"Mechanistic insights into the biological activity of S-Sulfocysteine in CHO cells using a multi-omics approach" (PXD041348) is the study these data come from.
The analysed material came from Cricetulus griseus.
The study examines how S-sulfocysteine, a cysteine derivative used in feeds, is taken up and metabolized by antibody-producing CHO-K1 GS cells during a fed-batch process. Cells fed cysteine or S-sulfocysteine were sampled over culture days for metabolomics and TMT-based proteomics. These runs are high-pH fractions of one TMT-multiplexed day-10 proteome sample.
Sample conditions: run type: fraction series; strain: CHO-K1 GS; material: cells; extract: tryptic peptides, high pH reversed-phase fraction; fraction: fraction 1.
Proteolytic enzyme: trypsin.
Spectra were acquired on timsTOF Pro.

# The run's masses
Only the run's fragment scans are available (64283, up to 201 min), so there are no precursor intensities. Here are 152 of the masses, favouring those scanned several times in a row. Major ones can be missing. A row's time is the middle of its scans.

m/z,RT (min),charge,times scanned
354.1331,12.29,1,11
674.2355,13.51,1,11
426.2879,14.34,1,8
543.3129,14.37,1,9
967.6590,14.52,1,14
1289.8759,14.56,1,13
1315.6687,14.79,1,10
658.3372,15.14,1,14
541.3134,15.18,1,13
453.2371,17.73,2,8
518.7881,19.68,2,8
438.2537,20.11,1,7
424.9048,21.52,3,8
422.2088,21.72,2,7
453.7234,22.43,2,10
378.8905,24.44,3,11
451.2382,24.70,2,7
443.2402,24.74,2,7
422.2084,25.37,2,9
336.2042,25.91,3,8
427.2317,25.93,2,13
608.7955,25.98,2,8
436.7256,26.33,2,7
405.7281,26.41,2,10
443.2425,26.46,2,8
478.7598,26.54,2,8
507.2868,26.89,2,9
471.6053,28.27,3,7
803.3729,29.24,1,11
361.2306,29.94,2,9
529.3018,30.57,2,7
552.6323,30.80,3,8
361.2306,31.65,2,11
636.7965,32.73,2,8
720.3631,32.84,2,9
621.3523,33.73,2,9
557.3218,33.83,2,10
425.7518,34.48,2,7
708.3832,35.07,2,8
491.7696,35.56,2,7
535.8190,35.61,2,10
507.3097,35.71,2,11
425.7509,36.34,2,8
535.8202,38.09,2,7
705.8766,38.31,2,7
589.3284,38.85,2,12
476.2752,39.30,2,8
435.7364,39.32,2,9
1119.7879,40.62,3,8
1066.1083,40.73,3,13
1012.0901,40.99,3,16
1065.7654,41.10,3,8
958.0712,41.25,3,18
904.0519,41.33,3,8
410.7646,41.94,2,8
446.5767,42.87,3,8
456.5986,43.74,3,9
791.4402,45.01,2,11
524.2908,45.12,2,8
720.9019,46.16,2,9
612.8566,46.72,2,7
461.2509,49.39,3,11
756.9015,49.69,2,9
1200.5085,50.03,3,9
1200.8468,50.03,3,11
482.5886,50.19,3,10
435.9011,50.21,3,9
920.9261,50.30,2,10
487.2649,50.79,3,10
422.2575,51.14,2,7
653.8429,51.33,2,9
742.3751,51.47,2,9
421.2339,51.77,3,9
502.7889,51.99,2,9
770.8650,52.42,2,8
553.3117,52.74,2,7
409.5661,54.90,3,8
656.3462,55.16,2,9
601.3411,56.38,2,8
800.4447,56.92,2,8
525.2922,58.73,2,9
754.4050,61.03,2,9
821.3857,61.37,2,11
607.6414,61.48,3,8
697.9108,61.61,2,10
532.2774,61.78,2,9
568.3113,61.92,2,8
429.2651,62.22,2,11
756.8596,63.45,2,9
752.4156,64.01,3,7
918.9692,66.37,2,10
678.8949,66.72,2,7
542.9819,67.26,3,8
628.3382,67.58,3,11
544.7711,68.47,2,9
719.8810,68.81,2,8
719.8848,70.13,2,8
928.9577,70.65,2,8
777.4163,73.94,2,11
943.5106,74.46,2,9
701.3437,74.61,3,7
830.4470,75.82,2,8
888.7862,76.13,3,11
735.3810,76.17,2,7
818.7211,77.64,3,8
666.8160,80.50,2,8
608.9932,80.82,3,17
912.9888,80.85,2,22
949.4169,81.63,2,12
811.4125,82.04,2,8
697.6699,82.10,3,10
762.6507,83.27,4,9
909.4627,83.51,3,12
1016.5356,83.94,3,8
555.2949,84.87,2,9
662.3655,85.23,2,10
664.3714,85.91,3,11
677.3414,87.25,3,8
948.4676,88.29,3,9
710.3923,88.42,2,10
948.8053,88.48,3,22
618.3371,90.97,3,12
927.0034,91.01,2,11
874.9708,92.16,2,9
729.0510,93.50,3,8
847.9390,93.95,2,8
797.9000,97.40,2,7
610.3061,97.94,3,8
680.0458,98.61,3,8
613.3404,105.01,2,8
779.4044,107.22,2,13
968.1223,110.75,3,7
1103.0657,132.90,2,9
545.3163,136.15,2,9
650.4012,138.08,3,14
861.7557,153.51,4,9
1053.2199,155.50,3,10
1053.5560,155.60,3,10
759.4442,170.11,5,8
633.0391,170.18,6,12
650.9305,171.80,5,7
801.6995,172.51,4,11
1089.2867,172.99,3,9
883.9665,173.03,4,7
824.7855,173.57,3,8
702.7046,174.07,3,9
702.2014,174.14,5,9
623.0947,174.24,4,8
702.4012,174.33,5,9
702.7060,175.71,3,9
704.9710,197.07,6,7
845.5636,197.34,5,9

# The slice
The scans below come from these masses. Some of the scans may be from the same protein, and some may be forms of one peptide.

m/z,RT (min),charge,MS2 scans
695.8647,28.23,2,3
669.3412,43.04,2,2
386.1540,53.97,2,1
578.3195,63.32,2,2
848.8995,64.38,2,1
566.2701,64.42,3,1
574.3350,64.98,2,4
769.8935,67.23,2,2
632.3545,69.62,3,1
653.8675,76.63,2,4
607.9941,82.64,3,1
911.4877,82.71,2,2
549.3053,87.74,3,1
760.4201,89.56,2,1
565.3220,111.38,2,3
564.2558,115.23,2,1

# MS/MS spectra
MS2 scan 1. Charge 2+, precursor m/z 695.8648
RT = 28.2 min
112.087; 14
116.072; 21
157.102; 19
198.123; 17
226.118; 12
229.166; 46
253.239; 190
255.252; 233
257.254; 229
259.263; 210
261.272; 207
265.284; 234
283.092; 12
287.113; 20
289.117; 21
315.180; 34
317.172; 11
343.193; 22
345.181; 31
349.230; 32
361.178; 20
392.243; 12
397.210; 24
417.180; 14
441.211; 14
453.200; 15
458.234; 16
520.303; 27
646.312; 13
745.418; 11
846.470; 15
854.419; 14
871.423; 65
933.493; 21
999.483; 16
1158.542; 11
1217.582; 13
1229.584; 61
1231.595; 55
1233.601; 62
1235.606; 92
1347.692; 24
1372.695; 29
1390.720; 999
Ion assignments: {"1390.72": "parent", "871.42": "y8", "520.30": "b2", "933.49": "b6", "361.18": "y3", "458.23": "y4", "999.48": "y9", "441.21": "y4-NH3", "112.09": "imm(R-NH3)", "646.31": "y6", "392.24": "b1", "745.42": "b4"}
Best hit: [+304.2071]-SQPQTSPEGR
Probability correct: 90%
Protein: Utrophin (Utrn, A0A8C2MXZ2)

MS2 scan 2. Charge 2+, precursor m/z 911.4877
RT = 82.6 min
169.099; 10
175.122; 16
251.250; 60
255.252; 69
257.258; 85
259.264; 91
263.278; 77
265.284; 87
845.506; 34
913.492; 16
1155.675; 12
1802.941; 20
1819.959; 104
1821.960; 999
Ion assignments: {"1821.96": "parent", "175.12": "y1"}
Best hit: [+304.2071]-LEDSSNQVTQAVAR
Probability correct: 60%
Protein: Utrophin (Utrn, A0A8C2MXZ2), if the peptide is right

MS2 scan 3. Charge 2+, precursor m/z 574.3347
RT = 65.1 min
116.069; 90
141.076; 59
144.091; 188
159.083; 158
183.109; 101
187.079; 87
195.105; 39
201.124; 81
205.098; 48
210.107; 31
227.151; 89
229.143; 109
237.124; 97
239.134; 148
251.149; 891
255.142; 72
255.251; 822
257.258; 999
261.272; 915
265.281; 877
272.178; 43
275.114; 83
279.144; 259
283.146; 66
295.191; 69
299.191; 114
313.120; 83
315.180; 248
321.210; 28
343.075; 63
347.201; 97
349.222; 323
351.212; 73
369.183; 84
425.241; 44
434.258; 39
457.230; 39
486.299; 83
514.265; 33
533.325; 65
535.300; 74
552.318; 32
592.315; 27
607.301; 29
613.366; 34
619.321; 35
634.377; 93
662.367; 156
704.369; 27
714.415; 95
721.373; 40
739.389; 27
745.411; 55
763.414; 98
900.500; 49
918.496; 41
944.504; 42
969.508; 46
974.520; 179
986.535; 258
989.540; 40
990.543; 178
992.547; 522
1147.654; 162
Ion assignments: {"662.37": "b3", "763.41": "b4", "714.42": "y6", "634.38": "a3", "486.30": "y4", "255.14": "y2-NH3", "533.33": "b2", "745.41": "b4-H2O", "434.26": "b1"}
Best hit: [+304.2071]-EVETLPR
Probability correct: 90%
Protein: Utrophin (Utrn, A0A8C2MXZ2)

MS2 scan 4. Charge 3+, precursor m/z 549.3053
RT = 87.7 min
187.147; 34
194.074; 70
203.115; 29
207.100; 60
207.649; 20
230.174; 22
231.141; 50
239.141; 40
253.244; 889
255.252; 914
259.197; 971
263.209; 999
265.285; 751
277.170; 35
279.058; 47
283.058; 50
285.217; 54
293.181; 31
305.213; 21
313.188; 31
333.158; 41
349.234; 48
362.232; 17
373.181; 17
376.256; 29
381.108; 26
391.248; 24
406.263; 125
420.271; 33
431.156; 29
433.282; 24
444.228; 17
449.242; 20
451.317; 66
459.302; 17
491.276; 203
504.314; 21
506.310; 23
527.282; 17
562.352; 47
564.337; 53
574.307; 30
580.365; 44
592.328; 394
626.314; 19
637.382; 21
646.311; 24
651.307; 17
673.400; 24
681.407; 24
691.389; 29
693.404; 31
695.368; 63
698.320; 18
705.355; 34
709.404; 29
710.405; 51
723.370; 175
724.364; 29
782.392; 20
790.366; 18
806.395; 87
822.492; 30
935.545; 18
Ion assignments: {"592.33": "b3", "491.28": "b2", "723.37": "b4", "806.40": "b5-H2O", "451.32": "y1", "564.34": "a3", "562.35": "y2-H2O", "580.37": "y2", "705.36": "b4-H2O", "822.49": "y4", "574.31": "b3-H2O", "376.26": "b1", "709.40": "y3", "691.39": "y3-H2O", "305.21": "tag ion"}
Best hit: [+304.2071]-ADTMTLEEK[+304.2071]
Probability correct: 99%
Protein: Neuronal-specific septin-3 (Septin3, A0A9J7GTE0)

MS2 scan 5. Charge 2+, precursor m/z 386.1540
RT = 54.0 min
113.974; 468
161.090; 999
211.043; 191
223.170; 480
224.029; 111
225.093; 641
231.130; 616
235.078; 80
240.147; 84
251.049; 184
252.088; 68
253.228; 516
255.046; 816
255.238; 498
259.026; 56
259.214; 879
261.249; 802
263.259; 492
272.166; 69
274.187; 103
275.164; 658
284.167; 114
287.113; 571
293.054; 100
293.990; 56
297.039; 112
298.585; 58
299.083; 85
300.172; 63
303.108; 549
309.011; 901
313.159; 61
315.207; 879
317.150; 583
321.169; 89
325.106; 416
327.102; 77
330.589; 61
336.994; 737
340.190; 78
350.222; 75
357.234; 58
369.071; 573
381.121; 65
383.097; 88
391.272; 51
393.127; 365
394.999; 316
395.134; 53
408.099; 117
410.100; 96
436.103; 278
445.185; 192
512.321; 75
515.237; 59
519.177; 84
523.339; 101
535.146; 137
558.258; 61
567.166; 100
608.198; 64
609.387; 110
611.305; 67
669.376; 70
Ion assignments: no ion series assigned
Best hit: none found

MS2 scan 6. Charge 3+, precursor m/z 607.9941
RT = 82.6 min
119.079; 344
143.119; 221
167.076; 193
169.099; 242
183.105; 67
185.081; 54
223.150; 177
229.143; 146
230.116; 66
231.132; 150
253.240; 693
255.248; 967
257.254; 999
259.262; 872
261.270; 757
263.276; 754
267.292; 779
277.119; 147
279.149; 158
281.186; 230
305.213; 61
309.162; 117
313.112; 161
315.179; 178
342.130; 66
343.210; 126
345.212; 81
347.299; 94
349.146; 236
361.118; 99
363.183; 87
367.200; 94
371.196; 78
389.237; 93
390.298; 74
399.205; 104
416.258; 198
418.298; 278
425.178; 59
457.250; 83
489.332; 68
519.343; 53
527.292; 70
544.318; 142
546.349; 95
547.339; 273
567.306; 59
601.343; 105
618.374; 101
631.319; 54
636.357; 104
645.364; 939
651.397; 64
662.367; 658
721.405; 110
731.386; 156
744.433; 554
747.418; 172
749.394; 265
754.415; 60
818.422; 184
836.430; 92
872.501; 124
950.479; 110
Ion assignments: {"645.36": "y6", "662.37": "b3", "744.43": "y7", "418.30": "b1", "547.34": "b2", "749.39": "b4", "416.26": "y4", "818.42": "b5-H2O", "731.39": "b4-H2O", "544.32": "y5", "872.50": "y8", "950.48": "b6", "721.41": "a4", "836.43": "b5", "390.30": "a1", "527.29": "y5-NH3", "305.21": "tag ion", "519.34": "a2"}
Best hit: [+304.2071]-LEDSSNQVTQAVAR
Probability correct: 99%
Protein: Utrophin (Utrn, A0A8C2MXZ2)

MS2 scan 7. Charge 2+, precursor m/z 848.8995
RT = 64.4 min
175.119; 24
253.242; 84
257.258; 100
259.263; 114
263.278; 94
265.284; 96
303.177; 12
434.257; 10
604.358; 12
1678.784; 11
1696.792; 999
Ion assignments: {"1696.79": "parent", "175.12": "y1", "303.18": "y2", "604.36": "b3", "434.26": "b1"}
Best hit: [+304.2071]-EVAGPTEMC[+57.0215]DQR
Probability correct: 90%
Protein: Utrophin (Utrn, A0A8C2MXZ2)

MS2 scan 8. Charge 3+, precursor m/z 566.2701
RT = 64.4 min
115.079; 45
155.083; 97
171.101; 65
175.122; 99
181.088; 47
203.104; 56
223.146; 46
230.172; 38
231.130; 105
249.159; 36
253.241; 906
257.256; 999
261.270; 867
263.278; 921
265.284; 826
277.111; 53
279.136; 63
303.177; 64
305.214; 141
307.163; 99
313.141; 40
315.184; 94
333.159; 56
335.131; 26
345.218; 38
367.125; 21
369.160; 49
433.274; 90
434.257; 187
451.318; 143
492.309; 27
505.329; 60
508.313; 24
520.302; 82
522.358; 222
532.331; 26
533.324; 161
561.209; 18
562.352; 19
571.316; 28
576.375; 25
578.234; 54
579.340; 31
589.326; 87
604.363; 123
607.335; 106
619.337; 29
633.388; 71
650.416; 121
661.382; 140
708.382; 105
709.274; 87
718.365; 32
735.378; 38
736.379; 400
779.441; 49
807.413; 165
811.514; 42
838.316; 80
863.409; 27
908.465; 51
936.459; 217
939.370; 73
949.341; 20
Same neutral mass as scan 7, in a different charge state and at about the same time. Shared peaks include that scan's b1, b3 and y2.
Ion assignments: {"434.26": "b1", "533.32": "b2", "305.21": "tag ion", "661.38": "b4", "604.36": "b3", "709.27": "y5", "838.32": "y6", "939.37": "y7", "633.39": "a4", "303.18": "y2", "505.33": "a2", "578.23": "y4", "561.21": "y4-NH3"}
Best hit: [+304.2071]-EVAGPTEMC[+57.0215]DQR
Probability correct: 90%
Protein: Utrophin (Utrn, A0A8C2MXZ2)
Further peaks fit a co-eluting peptide: [+304.2071]-QSSEAEIQAK[+304.2071], 3+, precursor 566.99. Ions: y1 451.32, b2 520.30, y2 522.36, b3 607.34, y3 650.42, b4 736.38, b5 807.41, b6 936.46

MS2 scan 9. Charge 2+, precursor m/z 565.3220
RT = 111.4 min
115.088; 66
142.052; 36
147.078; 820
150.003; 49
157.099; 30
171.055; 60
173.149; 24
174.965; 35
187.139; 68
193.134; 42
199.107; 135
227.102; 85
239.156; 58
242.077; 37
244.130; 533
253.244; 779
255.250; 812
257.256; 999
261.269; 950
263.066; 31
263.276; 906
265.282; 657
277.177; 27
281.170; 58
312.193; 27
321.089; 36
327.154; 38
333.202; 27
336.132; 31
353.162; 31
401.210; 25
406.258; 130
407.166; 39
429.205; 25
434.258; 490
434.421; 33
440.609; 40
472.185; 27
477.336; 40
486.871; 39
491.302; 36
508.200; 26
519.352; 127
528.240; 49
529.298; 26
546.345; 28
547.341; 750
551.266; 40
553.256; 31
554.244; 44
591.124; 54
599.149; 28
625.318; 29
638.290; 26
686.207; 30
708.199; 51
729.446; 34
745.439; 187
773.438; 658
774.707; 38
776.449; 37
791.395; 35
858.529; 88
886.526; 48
Ion assignments: {"147.08": "y1", "547.34": "b2", "773.44": "b4", "244.13": "y2", "434.26": "b1", "745.44": "a4", "406.26": "a1", "519.35": "a2", "858.53": "a5", "227.10": "y2-NH3", "886.53": "b5"}
Best hit: [+304.2071]-EIPELPQ
Probability correct: 85%
Lower-ranked matches: [+304.2071]-ELPELPQ (prob. 10%)
Protein: Fas apoptotic inhibitory molecule 1 (I79_009112, G3HEW5)

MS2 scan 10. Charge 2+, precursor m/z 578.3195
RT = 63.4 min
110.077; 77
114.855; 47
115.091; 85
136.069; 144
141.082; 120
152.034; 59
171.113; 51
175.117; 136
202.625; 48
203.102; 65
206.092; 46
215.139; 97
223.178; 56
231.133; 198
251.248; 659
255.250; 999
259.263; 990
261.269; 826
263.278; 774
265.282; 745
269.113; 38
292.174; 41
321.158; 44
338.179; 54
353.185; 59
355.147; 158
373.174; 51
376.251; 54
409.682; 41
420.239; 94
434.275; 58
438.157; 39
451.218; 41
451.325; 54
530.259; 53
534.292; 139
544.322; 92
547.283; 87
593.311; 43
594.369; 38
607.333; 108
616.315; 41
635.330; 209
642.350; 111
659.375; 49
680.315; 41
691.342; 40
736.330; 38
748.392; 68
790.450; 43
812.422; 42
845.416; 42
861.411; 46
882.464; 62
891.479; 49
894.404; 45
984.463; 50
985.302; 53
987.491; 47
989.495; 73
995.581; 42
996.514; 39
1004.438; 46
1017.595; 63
Ion assignments: no ion series assigned
Best hit: not identified

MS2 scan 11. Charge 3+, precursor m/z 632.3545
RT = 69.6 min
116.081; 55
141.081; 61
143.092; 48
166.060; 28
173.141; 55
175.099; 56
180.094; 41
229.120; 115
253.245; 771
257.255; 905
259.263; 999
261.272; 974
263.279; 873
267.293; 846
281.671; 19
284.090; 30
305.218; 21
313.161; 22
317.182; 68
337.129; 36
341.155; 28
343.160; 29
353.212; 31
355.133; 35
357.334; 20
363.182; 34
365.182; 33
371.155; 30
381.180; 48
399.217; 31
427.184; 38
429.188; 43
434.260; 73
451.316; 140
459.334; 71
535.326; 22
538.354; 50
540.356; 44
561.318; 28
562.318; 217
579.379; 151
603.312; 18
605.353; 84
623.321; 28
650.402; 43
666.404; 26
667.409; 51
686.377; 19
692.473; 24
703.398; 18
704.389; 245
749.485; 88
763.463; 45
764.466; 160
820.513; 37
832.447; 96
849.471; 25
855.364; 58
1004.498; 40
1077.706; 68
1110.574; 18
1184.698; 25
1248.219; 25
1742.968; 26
Ion assignments: {"704.39": "b4", "562.32": "b2", "579.38": "y2", "451.32": "y1", "832.45": "b5", "749.49": "y4", "605.35": "a3", "434.26": "b1", "1004.50": "b7", "820.51": "y5", "692.47": "y3", "686.38": "b4-H2O"}
Best hit: [+304.2071]-EQAAQGDAAGLQK[+304.2071]
Probability correct: 90%
Protein: Utrophin (Utrn, A0A8C2MXZ2)

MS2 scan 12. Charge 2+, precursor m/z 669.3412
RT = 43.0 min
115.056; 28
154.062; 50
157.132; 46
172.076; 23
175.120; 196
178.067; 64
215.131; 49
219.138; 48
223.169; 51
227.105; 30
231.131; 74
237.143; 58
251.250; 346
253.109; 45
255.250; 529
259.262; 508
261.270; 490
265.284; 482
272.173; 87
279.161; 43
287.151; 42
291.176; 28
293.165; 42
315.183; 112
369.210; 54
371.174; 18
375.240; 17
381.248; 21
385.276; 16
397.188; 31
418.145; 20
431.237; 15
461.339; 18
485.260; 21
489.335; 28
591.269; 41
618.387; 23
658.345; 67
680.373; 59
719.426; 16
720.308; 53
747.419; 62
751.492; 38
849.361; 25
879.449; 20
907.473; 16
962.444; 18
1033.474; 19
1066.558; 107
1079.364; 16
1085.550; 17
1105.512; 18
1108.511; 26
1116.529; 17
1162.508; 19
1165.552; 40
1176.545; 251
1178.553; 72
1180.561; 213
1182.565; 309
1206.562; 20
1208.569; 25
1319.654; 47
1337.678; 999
Ion assignments: {"1337.68": "parent", "175.12": "y1", "747.42": "b4", "720.31": "y5", "591.27": "y4", "489.34": "b2", "849.36": "y6", "618.39": "b3", "461.34": "a2", "962.44": "y7", "719.43": "a4", "431.24": "y3"}
Best hit: [+304.2071]-ALEEC[+57.0215]QQR
Probability correct: 90%
Protein: Utrophin (Utrn, A0A8C2MXZ2)

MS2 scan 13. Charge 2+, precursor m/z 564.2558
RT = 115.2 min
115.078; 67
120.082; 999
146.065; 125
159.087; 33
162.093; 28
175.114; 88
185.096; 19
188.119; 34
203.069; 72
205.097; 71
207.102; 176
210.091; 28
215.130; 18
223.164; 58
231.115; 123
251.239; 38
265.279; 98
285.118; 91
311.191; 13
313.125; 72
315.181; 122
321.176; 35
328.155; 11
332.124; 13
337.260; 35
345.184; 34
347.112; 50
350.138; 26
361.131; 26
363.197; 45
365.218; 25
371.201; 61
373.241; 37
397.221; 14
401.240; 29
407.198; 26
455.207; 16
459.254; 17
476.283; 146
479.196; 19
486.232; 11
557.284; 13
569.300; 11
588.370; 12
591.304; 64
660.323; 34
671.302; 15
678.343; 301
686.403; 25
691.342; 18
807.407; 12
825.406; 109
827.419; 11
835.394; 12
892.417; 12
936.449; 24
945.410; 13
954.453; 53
Ion assignments: {"120.08": "imm(F)", "678.34": "y6", "476.28": "y4", "146.07": "a1", "825.41": "y7", "591.30": "y5", "954.45": "y8", "363.20": "y3", "345.18": "y3-H2O", "660.32": "y6-H2O", "936.45": "y8-H2O", "459.25": "y4-NH3", "807.41": "y7-H2O"}
Best hit: [+42.0106]-MEFSDLTSR
Probability correct: 99%
Protein: Elongation of very long chain fatty acids protein 7 (Elovl7, G3GV15)

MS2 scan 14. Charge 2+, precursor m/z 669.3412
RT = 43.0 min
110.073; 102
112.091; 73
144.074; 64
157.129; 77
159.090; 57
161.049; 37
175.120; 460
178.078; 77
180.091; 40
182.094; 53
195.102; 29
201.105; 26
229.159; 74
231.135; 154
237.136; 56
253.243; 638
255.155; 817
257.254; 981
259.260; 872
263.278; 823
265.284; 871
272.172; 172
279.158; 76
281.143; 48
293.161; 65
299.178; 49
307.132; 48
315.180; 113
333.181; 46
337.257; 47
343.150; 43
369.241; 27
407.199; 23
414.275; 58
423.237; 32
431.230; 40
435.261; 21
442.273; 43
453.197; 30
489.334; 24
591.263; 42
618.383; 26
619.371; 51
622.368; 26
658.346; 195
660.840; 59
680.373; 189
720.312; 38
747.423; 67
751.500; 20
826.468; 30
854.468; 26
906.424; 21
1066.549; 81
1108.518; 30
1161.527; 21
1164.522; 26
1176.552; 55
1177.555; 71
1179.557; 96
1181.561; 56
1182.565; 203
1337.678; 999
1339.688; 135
Same precursor as scan 12 and at about the same time. The peaks in common include that scan's b2, b3, b4, y1, y3, y4 and y5.
Ion assignments: {"1337.68": "parent", "175.12": "y1", "747.42": "b4", "660.84": "parent-NH3++", "591.26": "y4", "431.23": "y3", "720.31": "y5", "618.38": "b3", "489.33": "b2"}
Best hit: [+304.2071]-ALEEC[+57.0215]QQR
Probability correct: 90%
Protein: Utrophin (Utrn, A0A8C2MXZ2)

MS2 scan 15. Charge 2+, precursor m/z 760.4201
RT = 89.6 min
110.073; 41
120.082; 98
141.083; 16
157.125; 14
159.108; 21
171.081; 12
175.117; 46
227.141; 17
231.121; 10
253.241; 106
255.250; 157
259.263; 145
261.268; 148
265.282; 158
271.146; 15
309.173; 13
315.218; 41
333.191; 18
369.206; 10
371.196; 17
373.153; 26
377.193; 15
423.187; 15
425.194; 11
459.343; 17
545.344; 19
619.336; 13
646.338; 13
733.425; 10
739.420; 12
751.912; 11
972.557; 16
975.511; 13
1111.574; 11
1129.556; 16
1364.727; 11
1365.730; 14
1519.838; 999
Ion assignments: {"1519.84": "parent", "175.12": "y1", "545.34": "y5", "972.56": "y9", "975.51": "b6", "619.34": "b3", "751.91": "parent-NH3++"}
Best hit: [+304.2071]-ENALQDSVLAR
Probability correct: 90%
Protein: Utrophin (Utrn, A0A8C2MXZ2)

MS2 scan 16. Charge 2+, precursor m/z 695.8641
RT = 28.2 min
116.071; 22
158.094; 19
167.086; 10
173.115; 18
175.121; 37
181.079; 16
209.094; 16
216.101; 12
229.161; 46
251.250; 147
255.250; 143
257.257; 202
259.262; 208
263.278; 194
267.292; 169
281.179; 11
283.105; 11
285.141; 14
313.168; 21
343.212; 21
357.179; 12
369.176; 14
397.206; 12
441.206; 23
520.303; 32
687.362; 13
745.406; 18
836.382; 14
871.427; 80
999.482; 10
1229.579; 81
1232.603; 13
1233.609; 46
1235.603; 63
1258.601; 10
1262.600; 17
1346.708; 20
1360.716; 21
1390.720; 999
The same precursor as scan 1 and at about the same time. Shared peaks include that scan's b2, b4, y8 and y9.
Ion assignments: {"1390.72": "parent", "871.43": "y8", "175.12": "y1", "520.30": "b2", "441.21": "y4-NH3", "158.09": "y1-NH3", "745.41": "b4", "687.36": "parent-NH3++", "999.48": "y9"}
Best hit: [+304.2071]-SQPQTSPEGR
Probability correct: 90%
Protein: Utrophin (Utrn, A0A8C2MXZ2)

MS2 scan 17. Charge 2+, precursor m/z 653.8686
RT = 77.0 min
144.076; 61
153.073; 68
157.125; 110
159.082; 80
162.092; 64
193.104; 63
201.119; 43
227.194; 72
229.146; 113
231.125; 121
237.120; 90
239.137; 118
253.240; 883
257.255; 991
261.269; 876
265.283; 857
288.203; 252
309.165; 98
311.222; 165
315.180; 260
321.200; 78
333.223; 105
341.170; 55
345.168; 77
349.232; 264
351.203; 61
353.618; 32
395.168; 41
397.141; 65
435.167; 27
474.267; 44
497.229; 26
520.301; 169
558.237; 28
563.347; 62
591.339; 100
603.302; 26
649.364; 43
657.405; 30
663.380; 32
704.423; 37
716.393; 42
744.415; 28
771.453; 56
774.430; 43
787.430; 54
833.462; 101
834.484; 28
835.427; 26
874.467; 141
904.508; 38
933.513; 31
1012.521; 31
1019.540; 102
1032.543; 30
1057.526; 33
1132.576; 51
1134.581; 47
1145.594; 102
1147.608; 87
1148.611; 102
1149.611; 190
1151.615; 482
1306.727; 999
Ion assignments: {"1306.73": "parent", "288.20": "y2", "520.30": "b2", "874.47": "y8", "1019.54": "b7", "833.46": "b5", "591.34": "b3", "563.35": "a3", "787.43": "y7", "474.27": "y4", "716.39": "y6", "904.51": "b6", "704.42": "b4", "603.30": "y5"}
Best hit: [+304.2071]-QSALEADLR
Probability correct: 90%
Protein: Utrophin (Utrn, A0A8C2MXZ2)

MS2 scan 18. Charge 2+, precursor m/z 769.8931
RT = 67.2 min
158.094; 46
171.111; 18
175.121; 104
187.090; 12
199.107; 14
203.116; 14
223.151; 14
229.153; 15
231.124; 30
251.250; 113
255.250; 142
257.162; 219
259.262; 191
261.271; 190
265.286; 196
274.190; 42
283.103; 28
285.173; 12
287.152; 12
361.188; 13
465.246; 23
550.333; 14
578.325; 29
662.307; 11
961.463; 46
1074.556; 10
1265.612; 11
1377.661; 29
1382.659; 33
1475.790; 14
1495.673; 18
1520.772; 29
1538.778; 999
Ion assignments: {"257.16": "y2-NH3", "175.12": "y1", "961.46": "y9", "158.09": "y1-NH3", "274.19": "y2", "578.33": "b2", "465.25": "b1", "550.33": "a2", "1265.61": "b9", "662.31": "y6", "1074.56": "y10"}
Best hit: [+304.2071]-C[+57.0215]IPTTSGEDVR
Probability correct: 99%
Protein: Utrophin (Utrn, A0A8C2MXZ2)

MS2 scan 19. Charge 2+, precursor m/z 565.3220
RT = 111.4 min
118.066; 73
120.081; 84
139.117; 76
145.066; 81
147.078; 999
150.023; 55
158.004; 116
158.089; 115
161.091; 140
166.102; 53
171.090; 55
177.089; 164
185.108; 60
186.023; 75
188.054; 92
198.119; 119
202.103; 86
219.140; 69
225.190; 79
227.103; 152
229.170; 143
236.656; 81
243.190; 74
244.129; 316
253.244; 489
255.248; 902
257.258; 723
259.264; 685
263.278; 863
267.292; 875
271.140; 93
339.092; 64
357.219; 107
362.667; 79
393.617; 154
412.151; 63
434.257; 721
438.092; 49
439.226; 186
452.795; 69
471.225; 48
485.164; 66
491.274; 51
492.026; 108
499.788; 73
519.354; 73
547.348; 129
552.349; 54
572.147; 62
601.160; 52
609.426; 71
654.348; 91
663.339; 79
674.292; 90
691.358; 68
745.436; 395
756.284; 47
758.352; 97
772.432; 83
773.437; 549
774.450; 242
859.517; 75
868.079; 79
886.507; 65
Same precursor as scan 9 and at about the same time. Recurring here: that scan's b1, b2, b4, b5, y1 and y2.
Ion assignments: {"147.08": "y1", "434.26": "b1", "773.44": "b4", "244.13": "y2", "227.10": "y2-NH3", "547.35": "b2", "357.22": "y3", "519.35": "a2", "886.51": "b5"}
Best hit: [+304.2071]-EIPELPQ
Probability correct: 85%
Lower-ranked matches: [+304.2071]-ELPELPQ (prob. 10%)
Protein: Fas apoptotic inhibitory molecule 1 (I79_009112, G3HEW5)

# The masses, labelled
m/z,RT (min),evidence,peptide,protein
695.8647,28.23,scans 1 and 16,[+304.2071]-SQPQTSPEGR,Utrn
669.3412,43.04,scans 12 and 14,[+304.2071]-ALEEC[+57.0215]QQR,Utrn
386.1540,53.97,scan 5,no label,-
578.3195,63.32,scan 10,no label,-
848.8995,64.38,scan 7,[+304.2071]-EVAGPTEMC[+57.0215]DQR,Utrn
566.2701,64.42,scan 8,[+304.2071]-EVAGPTEMC[+57.0215]DQR,Utrn
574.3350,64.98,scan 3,[+304.2071]-EVETLPR,Utrn
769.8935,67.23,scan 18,[+304.2071]-C[+57.0215]IPTTSGEDVR,Utrn
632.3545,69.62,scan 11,[+304.2071]-EQAAQGDAAGLQK[+304.2071],Utrn
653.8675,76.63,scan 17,[+304.2071]-QSALEADLR,Utrn
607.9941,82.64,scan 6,[+304.2071]-LEDSSNQVTQAVAR,Utrn
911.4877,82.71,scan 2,[+304.2071]-LEDSSNQVTQAVAR (uncertain),"Utrn, if the peptide is right"
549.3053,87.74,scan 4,[+304.2071]-ADTMTLEEK[+304.2071],Septin3
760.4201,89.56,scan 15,[+304.2071]-ENALQDSVLAR,Utrn
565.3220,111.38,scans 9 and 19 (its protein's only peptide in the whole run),[+304.2071]-EIPELPQ,Fas apoptotic inhibitory molecule 1 (G3HEW5) (rests on one peptide)
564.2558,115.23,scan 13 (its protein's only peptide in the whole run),[+42.0106]-MEFSDLTSR,Elovl7 (rests on one peptide)

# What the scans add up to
- Scans 1, 3, 6, 7, 8, 11, 12, 14, 15, 16, 17 and 18: 9 peptides of Utrophin (Utrn, A0A8C2MXZ2). These scans cover residues 265-271, 628-641, 892-899, 1042-1054, 1400-1409, 2433-2441, 2474-2484, 2976-2987 and 3115-3125 of its 3430 residues. Scan 2 may belong here too.